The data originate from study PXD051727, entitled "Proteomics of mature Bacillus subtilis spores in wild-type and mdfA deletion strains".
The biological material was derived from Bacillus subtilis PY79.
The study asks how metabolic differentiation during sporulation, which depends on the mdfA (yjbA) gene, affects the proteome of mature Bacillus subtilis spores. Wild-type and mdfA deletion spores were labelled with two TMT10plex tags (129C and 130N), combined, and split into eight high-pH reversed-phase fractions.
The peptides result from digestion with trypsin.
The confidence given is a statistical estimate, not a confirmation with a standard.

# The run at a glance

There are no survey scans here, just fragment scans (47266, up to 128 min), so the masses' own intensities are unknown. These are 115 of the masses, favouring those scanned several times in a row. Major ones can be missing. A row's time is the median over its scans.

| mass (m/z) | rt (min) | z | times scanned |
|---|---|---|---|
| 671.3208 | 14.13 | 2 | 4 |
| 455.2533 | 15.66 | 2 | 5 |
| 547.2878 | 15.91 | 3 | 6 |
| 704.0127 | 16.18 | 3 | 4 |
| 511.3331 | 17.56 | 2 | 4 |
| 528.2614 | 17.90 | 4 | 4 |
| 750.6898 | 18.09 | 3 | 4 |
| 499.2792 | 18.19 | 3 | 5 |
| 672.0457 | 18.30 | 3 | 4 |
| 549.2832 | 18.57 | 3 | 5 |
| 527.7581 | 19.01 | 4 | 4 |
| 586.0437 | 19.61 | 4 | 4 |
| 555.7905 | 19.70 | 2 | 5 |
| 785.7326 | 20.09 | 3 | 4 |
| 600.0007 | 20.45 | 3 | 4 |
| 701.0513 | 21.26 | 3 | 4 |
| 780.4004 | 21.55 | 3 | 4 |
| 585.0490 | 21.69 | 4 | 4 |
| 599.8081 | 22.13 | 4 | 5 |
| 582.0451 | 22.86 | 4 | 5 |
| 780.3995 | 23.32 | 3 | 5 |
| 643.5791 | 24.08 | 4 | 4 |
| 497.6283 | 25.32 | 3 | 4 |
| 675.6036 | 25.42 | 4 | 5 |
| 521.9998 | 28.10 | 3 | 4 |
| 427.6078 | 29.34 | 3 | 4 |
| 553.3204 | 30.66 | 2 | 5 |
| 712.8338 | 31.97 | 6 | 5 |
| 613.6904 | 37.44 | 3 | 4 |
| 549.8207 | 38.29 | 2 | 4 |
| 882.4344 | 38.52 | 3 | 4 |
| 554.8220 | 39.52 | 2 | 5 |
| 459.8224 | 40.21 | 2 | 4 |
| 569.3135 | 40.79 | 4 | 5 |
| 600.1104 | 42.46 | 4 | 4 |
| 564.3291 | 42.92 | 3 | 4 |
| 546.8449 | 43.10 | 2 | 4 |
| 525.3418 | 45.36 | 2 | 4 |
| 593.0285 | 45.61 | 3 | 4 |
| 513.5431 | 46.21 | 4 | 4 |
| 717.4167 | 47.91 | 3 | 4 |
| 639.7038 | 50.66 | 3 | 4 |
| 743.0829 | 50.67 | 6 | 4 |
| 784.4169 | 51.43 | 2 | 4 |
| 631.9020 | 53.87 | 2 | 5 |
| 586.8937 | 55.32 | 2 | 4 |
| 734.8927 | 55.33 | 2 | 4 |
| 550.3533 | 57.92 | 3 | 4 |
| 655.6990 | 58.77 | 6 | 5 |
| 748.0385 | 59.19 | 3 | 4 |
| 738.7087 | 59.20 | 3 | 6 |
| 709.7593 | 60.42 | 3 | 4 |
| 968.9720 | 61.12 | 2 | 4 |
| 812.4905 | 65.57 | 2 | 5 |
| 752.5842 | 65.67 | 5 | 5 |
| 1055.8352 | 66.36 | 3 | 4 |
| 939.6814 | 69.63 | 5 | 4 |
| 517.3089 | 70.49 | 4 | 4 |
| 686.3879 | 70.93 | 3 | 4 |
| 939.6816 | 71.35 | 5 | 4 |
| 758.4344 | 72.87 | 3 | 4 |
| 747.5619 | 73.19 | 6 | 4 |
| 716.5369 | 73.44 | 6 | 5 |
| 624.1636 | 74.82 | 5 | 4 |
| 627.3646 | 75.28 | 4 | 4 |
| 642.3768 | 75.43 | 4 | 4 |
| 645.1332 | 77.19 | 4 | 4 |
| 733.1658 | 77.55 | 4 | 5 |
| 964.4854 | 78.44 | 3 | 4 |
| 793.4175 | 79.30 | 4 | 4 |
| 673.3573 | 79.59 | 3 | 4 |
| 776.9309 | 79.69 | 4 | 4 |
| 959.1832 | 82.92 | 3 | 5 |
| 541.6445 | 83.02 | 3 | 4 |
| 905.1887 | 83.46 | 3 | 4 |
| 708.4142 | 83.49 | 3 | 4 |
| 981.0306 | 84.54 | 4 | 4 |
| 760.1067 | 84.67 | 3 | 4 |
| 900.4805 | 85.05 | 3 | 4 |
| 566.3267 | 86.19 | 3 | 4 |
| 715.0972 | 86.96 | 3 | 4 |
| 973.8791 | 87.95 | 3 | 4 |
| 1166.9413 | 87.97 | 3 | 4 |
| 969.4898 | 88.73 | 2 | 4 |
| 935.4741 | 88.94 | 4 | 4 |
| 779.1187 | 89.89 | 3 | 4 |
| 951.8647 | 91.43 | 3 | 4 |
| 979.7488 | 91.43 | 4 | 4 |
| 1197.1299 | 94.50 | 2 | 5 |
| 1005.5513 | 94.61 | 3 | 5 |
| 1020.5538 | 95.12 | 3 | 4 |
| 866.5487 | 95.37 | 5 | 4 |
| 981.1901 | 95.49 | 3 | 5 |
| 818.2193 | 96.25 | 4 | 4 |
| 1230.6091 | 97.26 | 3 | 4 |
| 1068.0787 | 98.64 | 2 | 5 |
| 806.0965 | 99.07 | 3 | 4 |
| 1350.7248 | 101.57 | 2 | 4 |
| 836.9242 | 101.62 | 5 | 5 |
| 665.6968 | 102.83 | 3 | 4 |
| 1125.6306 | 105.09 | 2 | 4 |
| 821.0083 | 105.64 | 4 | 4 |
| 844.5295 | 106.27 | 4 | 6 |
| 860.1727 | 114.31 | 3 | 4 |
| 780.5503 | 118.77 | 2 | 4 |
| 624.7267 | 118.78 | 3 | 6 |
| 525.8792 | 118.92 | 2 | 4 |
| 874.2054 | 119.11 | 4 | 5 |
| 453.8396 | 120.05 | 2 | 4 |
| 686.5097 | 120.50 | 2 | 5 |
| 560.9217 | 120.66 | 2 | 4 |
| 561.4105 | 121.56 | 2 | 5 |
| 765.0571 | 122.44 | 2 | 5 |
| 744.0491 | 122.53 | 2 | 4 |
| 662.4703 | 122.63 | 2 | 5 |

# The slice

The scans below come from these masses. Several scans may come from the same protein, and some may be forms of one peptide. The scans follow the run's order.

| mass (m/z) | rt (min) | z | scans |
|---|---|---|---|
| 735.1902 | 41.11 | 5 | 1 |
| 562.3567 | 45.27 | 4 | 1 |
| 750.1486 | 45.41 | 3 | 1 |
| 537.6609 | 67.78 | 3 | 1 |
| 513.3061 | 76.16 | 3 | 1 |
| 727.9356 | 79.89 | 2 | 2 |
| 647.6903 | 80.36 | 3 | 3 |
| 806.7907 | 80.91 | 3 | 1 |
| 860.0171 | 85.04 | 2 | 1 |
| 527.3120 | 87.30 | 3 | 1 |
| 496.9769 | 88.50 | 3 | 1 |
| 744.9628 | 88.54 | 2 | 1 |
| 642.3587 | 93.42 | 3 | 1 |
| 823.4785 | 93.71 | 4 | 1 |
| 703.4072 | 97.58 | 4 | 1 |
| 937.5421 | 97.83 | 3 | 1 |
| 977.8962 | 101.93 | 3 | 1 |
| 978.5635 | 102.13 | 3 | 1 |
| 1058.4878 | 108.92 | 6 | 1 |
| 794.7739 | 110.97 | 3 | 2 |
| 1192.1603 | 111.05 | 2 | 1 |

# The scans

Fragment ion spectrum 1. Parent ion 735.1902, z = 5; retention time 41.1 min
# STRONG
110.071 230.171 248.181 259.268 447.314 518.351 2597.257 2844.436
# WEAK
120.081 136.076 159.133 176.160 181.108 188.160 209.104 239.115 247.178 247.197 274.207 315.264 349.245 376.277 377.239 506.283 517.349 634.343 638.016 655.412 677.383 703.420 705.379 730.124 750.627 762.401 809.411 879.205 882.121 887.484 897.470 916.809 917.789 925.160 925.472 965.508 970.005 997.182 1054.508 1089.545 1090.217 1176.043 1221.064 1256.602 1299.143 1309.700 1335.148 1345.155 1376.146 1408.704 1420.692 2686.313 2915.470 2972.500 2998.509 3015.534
Marked peaks: no assignments
Candidate sequences: unidentified

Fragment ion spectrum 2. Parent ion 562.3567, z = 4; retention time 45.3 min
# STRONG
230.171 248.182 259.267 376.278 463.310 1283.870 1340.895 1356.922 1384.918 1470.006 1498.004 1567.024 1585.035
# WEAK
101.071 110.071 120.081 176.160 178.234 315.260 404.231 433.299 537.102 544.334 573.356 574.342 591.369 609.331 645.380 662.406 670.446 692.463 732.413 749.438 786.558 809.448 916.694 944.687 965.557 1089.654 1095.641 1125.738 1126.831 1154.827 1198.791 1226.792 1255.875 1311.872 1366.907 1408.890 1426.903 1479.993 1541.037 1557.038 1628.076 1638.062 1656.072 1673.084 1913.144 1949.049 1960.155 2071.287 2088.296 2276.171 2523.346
Marked peaks: 101.071: imm(Q) | 230.171: whole tag | 376.278: y1 | 463.310: y2 | 573.356: y3-H2O | 574.342: y3-NH3 | 591.369: y3 | 645.380: y4-NH3 | 662.406: y4 | 732.413: y5-NH3 | 749.438: y5 | 916.694: a2 | 944.687: b2 | 1126.831: a4 | 1154.827: b4 | 1255.875: a5 | 1283.870: b5 | 1356.922: a6 | 1366.907: b6-H2O | 1384.918: b6 | 1470.006: a7 | 1479.993: b7-H2O | 1498.004: b7 | 1557.038: a8 | 1567.024: b8-H2O | 1585.035: b8 | 1628.076: a9 | 1638.062: b9-H2O | 1656.072: b9
Candidate sequences:
  (tmt)-K(tmt)K(tmt)PLETLSAQSK(tmt) [90%]

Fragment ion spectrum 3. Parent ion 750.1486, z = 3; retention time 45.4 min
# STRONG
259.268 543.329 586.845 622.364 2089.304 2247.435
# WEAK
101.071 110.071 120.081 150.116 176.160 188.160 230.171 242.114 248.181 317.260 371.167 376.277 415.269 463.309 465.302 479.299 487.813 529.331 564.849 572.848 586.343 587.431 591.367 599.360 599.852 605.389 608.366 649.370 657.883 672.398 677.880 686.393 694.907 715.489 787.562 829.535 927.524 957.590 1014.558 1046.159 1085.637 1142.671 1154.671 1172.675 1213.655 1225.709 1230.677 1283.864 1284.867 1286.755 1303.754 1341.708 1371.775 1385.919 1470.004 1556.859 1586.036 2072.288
Marked peaks: 101.071: imm(Q) | 230.171: whole tag | 376.277: y1 | 463.309: y2 | 587.431: b1 | 591.367: y3 | 1283.864: b5 | 1284.867: b5 isotope
Candidate sequences:
  (tmt)-K(tmt)K(tmt)PLETLSAQSK(tmt) isolated at M+2 [70%]

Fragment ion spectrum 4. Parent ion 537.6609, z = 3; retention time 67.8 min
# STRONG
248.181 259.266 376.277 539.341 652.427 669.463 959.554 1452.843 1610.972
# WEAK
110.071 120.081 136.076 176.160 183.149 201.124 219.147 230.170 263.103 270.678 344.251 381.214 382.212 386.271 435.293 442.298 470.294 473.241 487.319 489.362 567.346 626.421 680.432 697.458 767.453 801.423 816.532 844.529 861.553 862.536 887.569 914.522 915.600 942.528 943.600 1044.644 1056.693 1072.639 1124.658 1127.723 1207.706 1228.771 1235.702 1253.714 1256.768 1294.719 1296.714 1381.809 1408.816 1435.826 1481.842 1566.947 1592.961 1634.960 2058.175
Marked peaks: 120.081: imm(F) | 136.076: imm(Y) | 230.170: whole tag | 263.103: FD internal | 376.277: y1 | 386.271: b1 | 470.294: b2-NH3 | 473.241: PLFD internal | 487.319: b2 | 539.341: y2 | 567.346: b3-NH3 | 652.427: y3 | 669.463: a4 | 680.432: b4-NH3 | 697.458: b4 | 767.453: y4 | 816.532: a5 | 844.529: b5 | 914.522: y5 | 942.528: b6-NH3 | 959.554: b6 | 1044.644: a7 | 1072.639: b7 | 1124.658: y7 | 1207.706: y8-H2O | 1235.702: b8 | 1610.972: precursor
Candidate sequences:
  (tmt)-RTPLFDLYK(tmt) [99%]

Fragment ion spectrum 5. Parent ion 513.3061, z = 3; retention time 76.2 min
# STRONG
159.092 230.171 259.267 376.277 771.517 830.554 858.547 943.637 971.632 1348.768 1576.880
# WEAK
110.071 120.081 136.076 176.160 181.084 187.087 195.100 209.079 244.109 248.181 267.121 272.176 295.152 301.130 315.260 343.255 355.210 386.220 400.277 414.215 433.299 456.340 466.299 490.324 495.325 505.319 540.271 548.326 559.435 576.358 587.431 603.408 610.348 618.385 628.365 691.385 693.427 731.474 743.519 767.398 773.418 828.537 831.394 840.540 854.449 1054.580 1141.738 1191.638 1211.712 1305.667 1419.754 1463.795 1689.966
Marked peaks: no assignments
Candidate sequences: no confident match

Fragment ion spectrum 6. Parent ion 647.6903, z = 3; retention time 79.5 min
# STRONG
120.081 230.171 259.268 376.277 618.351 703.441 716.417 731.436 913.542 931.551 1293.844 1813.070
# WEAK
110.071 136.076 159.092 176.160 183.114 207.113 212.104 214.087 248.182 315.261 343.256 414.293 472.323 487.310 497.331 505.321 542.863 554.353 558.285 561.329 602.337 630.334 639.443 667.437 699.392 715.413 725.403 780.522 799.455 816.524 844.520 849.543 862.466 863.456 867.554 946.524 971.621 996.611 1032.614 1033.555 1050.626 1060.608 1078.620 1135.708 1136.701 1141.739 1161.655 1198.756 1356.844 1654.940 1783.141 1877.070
Marked peaks: 120.081: imm(F) | 212.104: PN internal | 230.171: whole tag | 315.261: a1 | 343.256: b1 | 376.277: y1 | 414.293: b2 | 487.310: y2-H2O | 497.331: b3-CH4SO | 505.321: y2 | 554.353: b4-CH4SO | 561.329: b3 | 602.337: y3-NH3 | 618.351: b4 | 667.437: b5-CH4SO | 699.392: y4-NH3 | 703.441: a5 | 716.417: y4 | 731.436: b5 | 780.522: b6-CH4SO | 799.455: y5-CH4SO | 816.524: a6 | 844.520: b6 | 863.456: y5 | 867.554: b7-CH4SO | 913.542: b7-H2O | 931.551: b7 | 946.524: y6-CH4SO | 1033.555: y7-CH4SO | 1050.626: a8 | 1060.608: b8-H2O | 1078.620: b8 | 1161.655: b9-CH4SO
Candidate sequences:
  (tmt)-IAM(ox)GLLSFM(ox)PNEK(tmt) [99%]

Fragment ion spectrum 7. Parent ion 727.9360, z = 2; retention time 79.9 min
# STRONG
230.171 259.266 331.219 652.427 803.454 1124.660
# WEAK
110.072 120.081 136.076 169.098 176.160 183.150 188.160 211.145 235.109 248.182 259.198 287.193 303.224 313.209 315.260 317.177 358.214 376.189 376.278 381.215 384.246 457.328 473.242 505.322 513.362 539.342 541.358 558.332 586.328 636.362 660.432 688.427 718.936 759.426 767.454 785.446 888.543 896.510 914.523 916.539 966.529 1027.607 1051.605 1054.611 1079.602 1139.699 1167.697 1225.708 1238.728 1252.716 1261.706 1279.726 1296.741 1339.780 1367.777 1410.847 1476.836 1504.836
Relative to scan 4, this peptide measures about 156.10 Da lighter. Recurring here: that scan's y1, y2, y3, y4, y5 and y7. Shifted by that mass: scan 4's b2 to 331.219 (b1 here), b4 to 541.358 (b3 here), b5 to 688.427 (b4 here), b6 to 803.454 (b5 here), b7 to 916.539 (b6 here).
Marked peaks: 120.081: imm(F) | 136.076: imm(Y) | 230.171: whole tag | 303.224: a1 | 331.219: b1 | 358.214: PLF internal | 376.189: LFD internal | 376.278: y1 | 473.242: PLFD internal | 513.362: a3 | 539.342: y2 | 541.358: b3 | 586.328: PLFDL internal | 652.427: y3 | 660.432: a4 | 688.427: b4 | 718.936: precursor-H2O++ | 767.454: y4 | 785.446: b5-H2O | 803.454: b5 | 888.543: a6 | 896.510: y5-H2O | 914.523: y5 | 916.539: b6 | 1027.607: y6 | 1051.605: a7 | 1079.602: b7 | 1124.660: y7
Candidate sequences:
  (tmt)-TPLFDLYK(tmt) [99%]

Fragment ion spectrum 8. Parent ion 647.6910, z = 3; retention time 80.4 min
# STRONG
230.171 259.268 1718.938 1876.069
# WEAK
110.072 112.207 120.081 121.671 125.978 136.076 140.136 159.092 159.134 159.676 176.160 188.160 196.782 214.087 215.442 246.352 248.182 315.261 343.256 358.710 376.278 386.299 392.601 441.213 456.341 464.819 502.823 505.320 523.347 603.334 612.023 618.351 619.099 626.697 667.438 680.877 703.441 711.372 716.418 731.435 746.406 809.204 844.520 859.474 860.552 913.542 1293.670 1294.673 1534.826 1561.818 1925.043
Same precursor as scan 6. The peaks in common include scan 6's b1, b4, b5, b6, y1, y2 and y4.
Marked peaks: 120.081: imm(F) | 230.171: whole tag | 315.261: a1 | 343.256: b1 | 358.710: y4++ | 376.278: y1 | 386.299: a2 | 505.320: y2 | 618.351: b4 | 667.438: b5-CH4SO | 703.441: a5 | 716.418: y4 | 731.435: b5 | 844.520: b6 | 913.542: b7-H2O | 1534.826: y12-CH4SO
Candidate sequences:
  (tmt)-IAM(ox)GLLSFM(ox)PNEK(tmt) [99%]

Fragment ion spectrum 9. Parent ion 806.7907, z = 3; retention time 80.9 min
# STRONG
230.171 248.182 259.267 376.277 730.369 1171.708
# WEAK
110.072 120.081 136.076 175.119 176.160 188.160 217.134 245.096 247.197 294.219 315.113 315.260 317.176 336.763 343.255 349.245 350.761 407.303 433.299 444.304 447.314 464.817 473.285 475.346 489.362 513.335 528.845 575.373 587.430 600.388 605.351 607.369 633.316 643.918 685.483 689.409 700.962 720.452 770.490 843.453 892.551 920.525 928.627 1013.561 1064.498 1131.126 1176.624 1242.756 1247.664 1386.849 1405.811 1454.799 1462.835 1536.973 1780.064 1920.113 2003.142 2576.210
Marked peaks: 136.076: imm(Y) | 175.119: y1 | 230.171: whole tag | 294.219: b1++ | 315.113: PC(cam)G internal | 350.761: b2++ | 407.303: b3++ | 464.817: b4++ | 473.285: y5 | 528.845: b6++ | 587.430: b1 | 633.316: y6 | 730.369: y7 | 843.453: y8 | 928.627: b4 | 1013.561: y10 | 1171.708: b7 | 1176.624: y11 | 1242.756: b8 | 1247.664: y12 | 1405.811: b9 | 1462.835: b10
Candidate sequences:
  (tmt)-K(tmt)IIDAGDAYGLIPC(cam)GLGAR [99%]

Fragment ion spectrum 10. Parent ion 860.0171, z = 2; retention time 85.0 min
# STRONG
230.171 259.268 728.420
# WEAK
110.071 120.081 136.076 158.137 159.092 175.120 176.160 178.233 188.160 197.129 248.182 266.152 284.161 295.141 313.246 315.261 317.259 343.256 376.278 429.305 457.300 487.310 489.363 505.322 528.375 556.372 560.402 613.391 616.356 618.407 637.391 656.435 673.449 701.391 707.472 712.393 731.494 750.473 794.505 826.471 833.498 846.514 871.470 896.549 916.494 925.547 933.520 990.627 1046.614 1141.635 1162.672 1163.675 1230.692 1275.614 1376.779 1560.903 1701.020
Marked peaks: 120.081: imm(F) | 230.171: whole tag | 266.152: PVS-H2O internal | 284.161: PVS internal | 315.261: a1 | 343.256: b1 | 376.278: y1 | 429.305: a2 | 457.300: b2 | 489.363: y2 | 528.375: a3 | 556.372: b3 | 560.402: y3 | 613.391: b4 | 707.472: y4 | 728.420: b5 | 794.505: y5 | 990.627: y7 | 1162.672: y9 | 1163.675: y9 isotope
Candidate sequences:
  (tmt)-LNVGDPVSFALK(tmt) isolated at M+1 [99%]

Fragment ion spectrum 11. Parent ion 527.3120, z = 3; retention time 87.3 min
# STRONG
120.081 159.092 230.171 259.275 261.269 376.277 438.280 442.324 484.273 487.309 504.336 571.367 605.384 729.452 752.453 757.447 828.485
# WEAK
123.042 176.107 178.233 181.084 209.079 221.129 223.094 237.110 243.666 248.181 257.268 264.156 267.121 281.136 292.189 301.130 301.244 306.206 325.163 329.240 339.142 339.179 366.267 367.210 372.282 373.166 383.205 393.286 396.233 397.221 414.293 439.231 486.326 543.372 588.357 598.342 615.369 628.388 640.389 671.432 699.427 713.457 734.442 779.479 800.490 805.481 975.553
Marked peaks: 120.081: imm(F) | 159.092: imm(W) | 230.171: whole tag | 301.244: a1 | 329.240: b1 | 376.277: y1 | 442.324: b2 | 486.326: y2-H2O | 487.309: y2-NH3 | 504.336: y2 | 543.372: a3 | 571.367: b3 | 588.357: y3-NH3 | 605.384: y3 | 729.452: a4 | 734.442: y4-H2O | 752.453: y4 | 757.447: b4 | 800.490: a5 | 805.481: y5-H2O | 828.485: b5 | 975.553: b6
Candidate sequences:
  (tmt)-VLEWAFTQK(tmt) [99%]

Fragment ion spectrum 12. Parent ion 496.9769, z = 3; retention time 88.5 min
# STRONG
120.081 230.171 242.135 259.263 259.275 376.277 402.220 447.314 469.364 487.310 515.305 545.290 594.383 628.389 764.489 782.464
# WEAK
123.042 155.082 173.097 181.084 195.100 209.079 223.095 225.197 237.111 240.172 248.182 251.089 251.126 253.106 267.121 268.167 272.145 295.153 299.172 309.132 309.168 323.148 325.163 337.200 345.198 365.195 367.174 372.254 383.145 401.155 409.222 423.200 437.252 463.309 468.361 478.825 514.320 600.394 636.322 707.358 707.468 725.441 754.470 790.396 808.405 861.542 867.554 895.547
Marked peaks: 120.081: imm(F) | 155.082: PG internal | 230.171: whole tag | 268.167: LPG internal | 345.198: b1 | 376.277: y1 | 402.220: b2 | 447.314: y2 | 487.310: a3 | 515.305: b3 | 594.383: y3 | 600.394: a4 | 628.389: b4 | 707.468: y4 | 725.441: b5 | 754.470: a6 | 764.489: y5 | 782.464: b6 | 861.542: y6 | 867.554: a7 | 895.547: b7
Candidate sequences:
  (tmt)-DGLLPGLFAK(tmt) [99%]

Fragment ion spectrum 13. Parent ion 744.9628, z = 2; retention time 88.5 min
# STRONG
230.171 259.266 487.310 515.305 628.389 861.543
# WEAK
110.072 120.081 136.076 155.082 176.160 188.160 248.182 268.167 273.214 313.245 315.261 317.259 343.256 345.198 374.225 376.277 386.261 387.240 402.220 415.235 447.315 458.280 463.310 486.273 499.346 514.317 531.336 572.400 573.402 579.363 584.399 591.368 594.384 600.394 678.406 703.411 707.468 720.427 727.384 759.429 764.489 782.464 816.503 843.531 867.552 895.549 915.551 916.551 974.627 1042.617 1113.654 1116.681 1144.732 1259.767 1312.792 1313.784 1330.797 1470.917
The same neutral mass as scan 12, at another charge and at about the same time. The peaks in common include that scan's b6, b7, y1, y2, y3, y4, y5 and y6.
Marked peaks: 120.081: imm(F) | 155.082: PG internal | 230.171: whole tag | 268.167: LPG internal | 345.198: b1 | 374.225: a2 | 376.277: y1 | 402.220: b2 | 415.235: PGLF internal | 447.315: y2 | 486.273: PGLFA internal | 487.310: a3 | 515.305: b3 | 594.384: y3 | 600.394: a4 | 628.389: b4 | 707.468: y4 | 764.489: y5 | 782.464: b6 | 861.543: y6 | 867.552: a7 | 895.549: b7 | 974.627: y7 | 1042.617: b8 | 1113.654: b9 | 1144.732: y9
Candidate sequences:
  (tmt)-DGLLPGLFAK(tmt) [99%]

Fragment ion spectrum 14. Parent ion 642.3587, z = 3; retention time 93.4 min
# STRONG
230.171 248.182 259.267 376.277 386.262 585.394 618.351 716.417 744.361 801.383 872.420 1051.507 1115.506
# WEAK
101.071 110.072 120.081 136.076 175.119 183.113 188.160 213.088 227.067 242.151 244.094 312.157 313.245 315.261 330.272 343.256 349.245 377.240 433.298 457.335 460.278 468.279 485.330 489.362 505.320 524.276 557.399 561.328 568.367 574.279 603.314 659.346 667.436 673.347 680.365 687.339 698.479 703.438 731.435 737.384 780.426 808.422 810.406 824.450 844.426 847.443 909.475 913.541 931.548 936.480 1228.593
Compared with scan 6, the neutral mass is about 15.99 Da lighter. The peaks in common include scan 6's b1, b3, b4, b5, b7, y1, y2 and y4.
Marked peaks: 120.081: imm(F) | 230.171: whole tag | 315.261: a1 | 343.256: b1 | 376.277: y1 | 505.320: y2 | 561.328: b3 | 618.351: b4 | 667.436: b5-CH4SO | 703.438: a5 | 716.417: y4 | 731.435: b5 | 913.541: b7-H2O | 931.548: b7
Candidate sequences:
  (tmt)-IAM(ox)GLLSFMPNEK(tmt) [99%]

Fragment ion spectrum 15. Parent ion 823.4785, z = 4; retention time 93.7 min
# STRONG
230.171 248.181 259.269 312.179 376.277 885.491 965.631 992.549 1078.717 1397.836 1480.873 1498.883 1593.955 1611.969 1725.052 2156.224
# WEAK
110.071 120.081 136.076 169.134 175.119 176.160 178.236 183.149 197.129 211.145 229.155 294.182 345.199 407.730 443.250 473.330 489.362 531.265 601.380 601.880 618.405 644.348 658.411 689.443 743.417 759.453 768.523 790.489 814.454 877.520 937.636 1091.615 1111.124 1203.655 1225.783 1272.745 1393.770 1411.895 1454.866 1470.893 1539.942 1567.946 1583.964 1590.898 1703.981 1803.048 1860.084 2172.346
Marked peaks: 110.071: imm(H) | 120.081: imm(F) | 136.076: imm(Y) | 183.149: IP-CO internal | 211.145: IP internal | 230.171: whole tag | 376.277: y1 | 443.250: DTII internal | 489.362: y2 | 601.380: y3-NH3 | 618.405: y3 | 689.443: y4 | 790.489: y5 | 877.520: y6 | 937.636: a4 | 965.631: b4 | 992.549: y7 | 1078.717: b5 | 1091.615: y8 | 1225.783: b6 | 1397.836: b8 | 1470.893: a9 | 1480.873: b9-H2O | 1498.883: b9 | 1583.964: a10 | 1593.955: b10-H2O | 1611.969: b10 | 1725.052: b11
Candidate sequences:
  (tmt)-K(tmt)LQHIFGDTIIPLTYVN(deam)STAEIK(tmt) isolated at M+1 [90%]

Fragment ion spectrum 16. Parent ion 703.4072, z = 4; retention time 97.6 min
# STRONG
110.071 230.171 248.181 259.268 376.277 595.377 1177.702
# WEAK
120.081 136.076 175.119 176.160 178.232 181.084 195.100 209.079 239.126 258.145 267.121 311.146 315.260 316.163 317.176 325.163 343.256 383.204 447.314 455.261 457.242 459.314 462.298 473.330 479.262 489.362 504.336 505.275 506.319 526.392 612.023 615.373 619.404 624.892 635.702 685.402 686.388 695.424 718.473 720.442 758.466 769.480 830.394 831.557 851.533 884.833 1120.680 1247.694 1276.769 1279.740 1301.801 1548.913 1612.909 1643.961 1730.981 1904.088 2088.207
Marked peaks: 136.076: imm(Y) | 230.171: whole tag | 376.277: y1 | 459.314: y2-CH4SO | 506.319: b2 | 619.404: b3 | 718.473: b4 | 831.557: b5 | 1301.801: y7-CH4SO | 1643.961: y10-CH4SO | 1730.981: y11-CH4SO
Candidate sequences:
  (tmt)-YLLVINASNIDK(tmt)DLAWM(ox)K(tmt) [90%]

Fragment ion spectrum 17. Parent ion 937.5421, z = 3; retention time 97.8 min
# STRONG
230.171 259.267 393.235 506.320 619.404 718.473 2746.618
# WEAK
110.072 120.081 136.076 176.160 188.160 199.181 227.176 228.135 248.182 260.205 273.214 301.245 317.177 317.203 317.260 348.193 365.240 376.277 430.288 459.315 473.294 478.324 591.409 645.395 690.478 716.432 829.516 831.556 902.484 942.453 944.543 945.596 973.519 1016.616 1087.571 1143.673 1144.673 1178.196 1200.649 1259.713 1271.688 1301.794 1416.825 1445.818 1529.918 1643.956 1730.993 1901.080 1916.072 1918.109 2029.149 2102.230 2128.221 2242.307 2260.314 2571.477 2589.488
The same neutral mass as scan 16, at another charge and at about the same time. Recurring here: that scan's b2, b3, b4, b5 and y1.
Marked peaks: 136.076: imm(Y) | 230.171: whole tag | 365.240: a1 | 376.277: y1 | 393.235: b1 | 459.315: y2-CH4SO | 478.324: a2 | 506.320: b2 | 591.409: a3 | 619.404: b3 | 645.395: y3-CH4SO | 690.478: a4 | 716.432: y4-CH4SO | 718.473: b4 | 829.516: y5-CH4SO | 831.556: b5 | 944.543: y6-CH4SO | 945.596: b6 | 1301.794: y7-CH4SO | 1416.825: y8-CH4SO | 1445.818: b11 | 1529.918: y9-CH4SO | 1643.956: y10-CH4SO | 1730.993: y11-CH4SO | 1901.080: b13-NH3 | 1916.072: y13-CH4SO | 1918.109: b13 | 2029.149: y14-CH4SO | 2102.230: b15 | 2128.221: y15-CH4SO
Candidate sequences:
  (tmt)-YLLVINASNIDK(tmt)DLAWM(ox)K(tmt) [99%]

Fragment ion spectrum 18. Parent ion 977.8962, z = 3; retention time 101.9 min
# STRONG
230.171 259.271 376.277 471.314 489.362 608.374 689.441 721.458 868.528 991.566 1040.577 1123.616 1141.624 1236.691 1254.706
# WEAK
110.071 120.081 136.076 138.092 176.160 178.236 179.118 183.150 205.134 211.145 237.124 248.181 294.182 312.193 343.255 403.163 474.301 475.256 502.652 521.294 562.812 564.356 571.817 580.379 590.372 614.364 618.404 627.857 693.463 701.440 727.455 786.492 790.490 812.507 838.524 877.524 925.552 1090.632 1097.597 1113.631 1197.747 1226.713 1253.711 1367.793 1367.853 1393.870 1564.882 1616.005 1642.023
Marked peaks: 110.071: imm(H) | 120.081: imm(F) | 136.076: imm(Y) | 183.150: IP-CO internal | 211.145: IP internal | 230.171: whole tag | 294.182: PLT-H2O internal | 312.193: PLT internal | 343.255: b1 | 376.277: y1 | 471.314: b2 | 475.256: PLTY internal | 489.362: y2 | 580.379: a3 | 608.374: b3 | 618.404: y3 | 627.857: b9++ | 689.441: y4 | 693.463: a4 | 721.458: b4 | 790.490: y5 | 868.528: b5 | 877.524: y6 | 925.552: b6 | 991.566: y7 | 1040.577: b7 | 1090.632: y8 | 1097.597: y18-NH3++ | 1113.631: a8 | 1123.616: b8-H2O | 1141.624: b8 | 1226.713: a9 | 1236.691: b9-H2O | 1254.706: b9 | 1367.793: b10 | 1564.882: y12
Candidate sequences:
  (tmt)-LQHIFGDTIIPLTYVNSTAEIK(tmt) [90%]

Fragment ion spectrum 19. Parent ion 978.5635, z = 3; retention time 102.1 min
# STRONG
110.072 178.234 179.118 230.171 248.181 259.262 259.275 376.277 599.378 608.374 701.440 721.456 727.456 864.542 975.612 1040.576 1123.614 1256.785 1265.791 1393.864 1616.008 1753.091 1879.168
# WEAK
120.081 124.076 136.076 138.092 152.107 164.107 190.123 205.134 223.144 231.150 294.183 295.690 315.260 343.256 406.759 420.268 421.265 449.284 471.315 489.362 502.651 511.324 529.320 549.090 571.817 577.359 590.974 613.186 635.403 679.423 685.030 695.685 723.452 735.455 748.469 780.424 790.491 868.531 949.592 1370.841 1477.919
Marked peaks: 110.072: imm(H) | 120.081: imm(F) | 136.076: imm(Y) | 230.171: whole tag | 315.260: a1 | 343.256: b1 | 376.277: y1 | 471.315: b2 | 489.362: y2 | 608.374: b3 | 721.456: b4 | 790.491: y5 | 868.531: b5 | 1040.576: b7 | 1123.614: b8-H2O
Candidate sequences:
  (tmt)-LQHIFGDTIIPLTYVNSTAEIK(tmt) isolated at M+2 [90%]

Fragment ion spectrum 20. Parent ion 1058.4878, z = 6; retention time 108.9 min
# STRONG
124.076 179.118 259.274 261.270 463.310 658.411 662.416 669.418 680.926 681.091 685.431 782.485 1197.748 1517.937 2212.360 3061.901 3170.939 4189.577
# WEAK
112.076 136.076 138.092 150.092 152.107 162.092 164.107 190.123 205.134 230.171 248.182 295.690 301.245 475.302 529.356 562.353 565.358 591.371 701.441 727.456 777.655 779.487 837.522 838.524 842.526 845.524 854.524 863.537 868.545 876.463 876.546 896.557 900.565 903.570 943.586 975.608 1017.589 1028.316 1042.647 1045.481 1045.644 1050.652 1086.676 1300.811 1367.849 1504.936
Marked peaks: no assignments
Candidate sequences: unknown

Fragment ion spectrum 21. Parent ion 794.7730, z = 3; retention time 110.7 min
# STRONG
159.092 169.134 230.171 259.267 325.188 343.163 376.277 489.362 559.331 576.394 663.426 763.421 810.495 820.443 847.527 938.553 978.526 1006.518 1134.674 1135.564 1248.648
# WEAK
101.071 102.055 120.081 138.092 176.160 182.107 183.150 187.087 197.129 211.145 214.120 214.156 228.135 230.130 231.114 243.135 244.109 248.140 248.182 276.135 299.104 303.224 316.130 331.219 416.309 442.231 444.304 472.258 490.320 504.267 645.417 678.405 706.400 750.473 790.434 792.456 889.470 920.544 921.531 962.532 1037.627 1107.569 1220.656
Marked peaks: 101.071: imm(Q) | 102.055: imm(E) | 120.081: imm(F) | 159.092: imm(W) | 169.134: PV-CO internal | 183.150: LP-CO internal | 197.129: PV internal | 211.145: LP internal | 228.135: VQ internal | 230.171: whole tag | 243.135: EL internal | 244.109: GW internal | 248.140: QF-CO internal | 276.135: QF internal | 303.224: a1 | 316.130: WE internal | 325.188: PVQ internal | 331.219: b1 | 376.277: y1 | 416.309: a2 | 444.304: b2 | 472.258: PVQF internal | 489.362: y2 | 559.331: b3 | 576.394: y3 | 645.417: y4-H2O | 663.426: y4 | 678.405: a4 | 706.400: b4 | 763.421: b5 | 810.495: y5 | 820.443: b6 | 920.544: y6-H2O | 921.531: y6-NH3 | 938.553: y6 | 978.526: a7 | 1006.518: b7 | 1037.627: y7 | 1107.569: a8 | 1134.674: y8 | 1135.564: b8 | 1220.656: a9 | 1248.648: b9
Candidate sequences:
  (tmt)-TIDFGGWELPVQFSSIK(tmt) [99%]

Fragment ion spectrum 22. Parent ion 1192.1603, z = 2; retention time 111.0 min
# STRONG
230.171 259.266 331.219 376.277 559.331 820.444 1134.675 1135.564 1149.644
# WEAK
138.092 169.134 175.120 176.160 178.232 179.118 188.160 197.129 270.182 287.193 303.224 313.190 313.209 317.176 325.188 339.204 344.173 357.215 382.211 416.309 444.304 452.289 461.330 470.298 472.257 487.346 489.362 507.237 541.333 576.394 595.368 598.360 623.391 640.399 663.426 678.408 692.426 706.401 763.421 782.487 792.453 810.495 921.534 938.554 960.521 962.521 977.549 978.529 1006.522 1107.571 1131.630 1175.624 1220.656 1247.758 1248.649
Marked peaks: 169.134: PV-CO internal | 197.129: PV internal | 230.171: whole tag | 303.224: a1 | 325.188: PVQ internal | 331.219: b1 | 376.277: y1 | 416.309: a2 | 444.304: b2 | 472.257: PVQF internal | 489.362: y2 | 559.331: b3 | 576.394: y3 | 663.426: y4 | 678.408: a4 | 706.401: b4 | 763.421: b5 | 792.453: a6 | 810.495: y5 | 820.444: b6 | 921.534: y6-NH3 | 938.554: y6 | 978.529: a7 | 1006.522: b7 | 1107.571: a8 | 1134.675: y8 | 1135.564: b8 | 1220.656: a9 | 1247.758: y9 | 1248.649: b9
Candidate sequences:
  (tmt)-TIDFGGWELPVQFSSIK(tmt) isolated at M+1 [99%]

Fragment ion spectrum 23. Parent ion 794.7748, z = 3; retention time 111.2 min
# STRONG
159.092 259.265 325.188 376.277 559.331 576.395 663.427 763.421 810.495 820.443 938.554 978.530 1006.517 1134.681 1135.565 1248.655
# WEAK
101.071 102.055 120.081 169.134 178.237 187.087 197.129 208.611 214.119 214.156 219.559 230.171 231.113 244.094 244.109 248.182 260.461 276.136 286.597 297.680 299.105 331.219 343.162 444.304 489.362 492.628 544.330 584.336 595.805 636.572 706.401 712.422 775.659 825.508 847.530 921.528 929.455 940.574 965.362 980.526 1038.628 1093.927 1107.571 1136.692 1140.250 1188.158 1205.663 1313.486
The same precursor as scan 21. Recurring here: that scan's b9, y1, y2, y3, y4, y5, y6 and y8.
Marked peaks: 101.071: imm(Q) | 102.055: imm(E) | 120.081: imm(F) | 159.092: imm(W) | 169.134: PV-CO internal | 197.129: PV internal | 230.171: whole tag | 244.109: GW internal | 276.136: QF internal | 325.188: PVQ internal | 331.219: b1 | 376.277: y1 | 444.304: b2 | 489.362: y2 | 559.331: b3 | 576.395: y3 | 663.427: y4 | 706.401: b4 | 763.421: b5 | 810.495: y5 | 820.443: b6 | 921.528: y6-NH3 | 938.554: y6 | 978.530: a7 | 1006.517: b7 | 1107.571: a8 | 1134.681: y8 | 1135.565: b8 | 1248.655: b9
Candidate sequences:
  (tmt)-TIDFGGWELPVQFSSIK(tmt) [99%]

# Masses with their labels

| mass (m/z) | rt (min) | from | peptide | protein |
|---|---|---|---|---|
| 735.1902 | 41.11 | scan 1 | no label | - |
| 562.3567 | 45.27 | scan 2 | (tmt)-K(tmt)K(tmt)PLETLSAQSK(tmt) | mtrA |
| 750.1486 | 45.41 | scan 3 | (tmt)-K(tmt)K(tmt)PLETLSAQSK(tmt) isolated at M+2 (uncertain) | mtrA, if the peptide is right |
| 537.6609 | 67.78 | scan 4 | (tmt)-RTPLFDLYK(tmt) | gcvT |
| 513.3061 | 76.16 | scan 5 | no label | - |
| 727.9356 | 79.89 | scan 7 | (tmt)-TPLFDLYK(tmt) | gcvT |
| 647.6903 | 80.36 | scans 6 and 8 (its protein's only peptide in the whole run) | (tmt)-IAM(ox)GLLSFM(ox)PNEK(tmt) | ribT (rests on one peptide) |
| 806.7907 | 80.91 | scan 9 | (tmt)-K(tmt)IIDAGDAYGLIPC(cam)GLGAR | gcvT |
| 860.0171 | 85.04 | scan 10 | (tmt)-LNVGDPVSFALK(tmt) isolated at M+1 | mtrA |
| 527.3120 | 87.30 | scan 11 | (tmt)-VLEWAFTQK(tmt) | nadA |
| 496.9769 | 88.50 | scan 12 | (tmt)-DGLLPGLFAK(tmt) | mtrA |
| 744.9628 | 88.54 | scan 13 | (tmt)-DGLLPGLFAK(tmt) | mtrA |
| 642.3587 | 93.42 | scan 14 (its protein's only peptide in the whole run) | (tmt)-IAM(ox)GLLSFMPNEK(tmt) | ribT (rests on one peptide) |
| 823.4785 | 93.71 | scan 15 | (tmt)-K(tmt)LQHIFGDTIIPLTYVN(deam)STAEIK(tmt) isolated at M+1 | nadA |
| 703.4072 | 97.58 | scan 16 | (tmt)-YLLVINASNIDK(tmt)DLAWM(ox)K(tmt) | gcvT |
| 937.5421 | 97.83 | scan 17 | (tmt)-YLLVINASNIDK(tmt)DLAWM(ox)K(tmt) | gcvT |
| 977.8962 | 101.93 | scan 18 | (tmt)-LQHIFGDTIIPLTYVNSTAEIK(tmt) | nadA |
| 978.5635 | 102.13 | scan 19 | (tmt)-LQHIFGDTIIPLTYVNSTAEIK(tmt) isolated at M+2 | nadA |
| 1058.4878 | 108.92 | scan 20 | no label | - |
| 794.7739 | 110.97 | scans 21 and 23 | (tmt)-TIDFGGWELPVQFSSIK(tmt) | gcvT |
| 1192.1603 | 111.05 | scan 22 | (tmt)-TIDFGGWELPVQFSSIK(tmt) isolated at M+1 | gcvT |

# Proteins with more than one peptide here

- Scans 2, 10, 12 and 13: 3 peptides of Methylthioribose transporter (mtrA, Q797A7). These scans cover residues 7-18, 283-294 and 334-343 of its 461 residues. Scan 3 may belong here too.
- Scans 4, 7, 9, 16, 17, 21, 22 and 23: 5 peptides of Aminomethyltransferase (gcvT, P54378). These scans cover residues 4-12, 18-34, 108-125 and 210-228 of its 362 residues.
- Scans 11, 15, 18 and 19: 3 peptides of Quinolinate synthase (nadA, Q9KWZ1). These scans cover residues 127-149 and 168-176 of its 368 residues.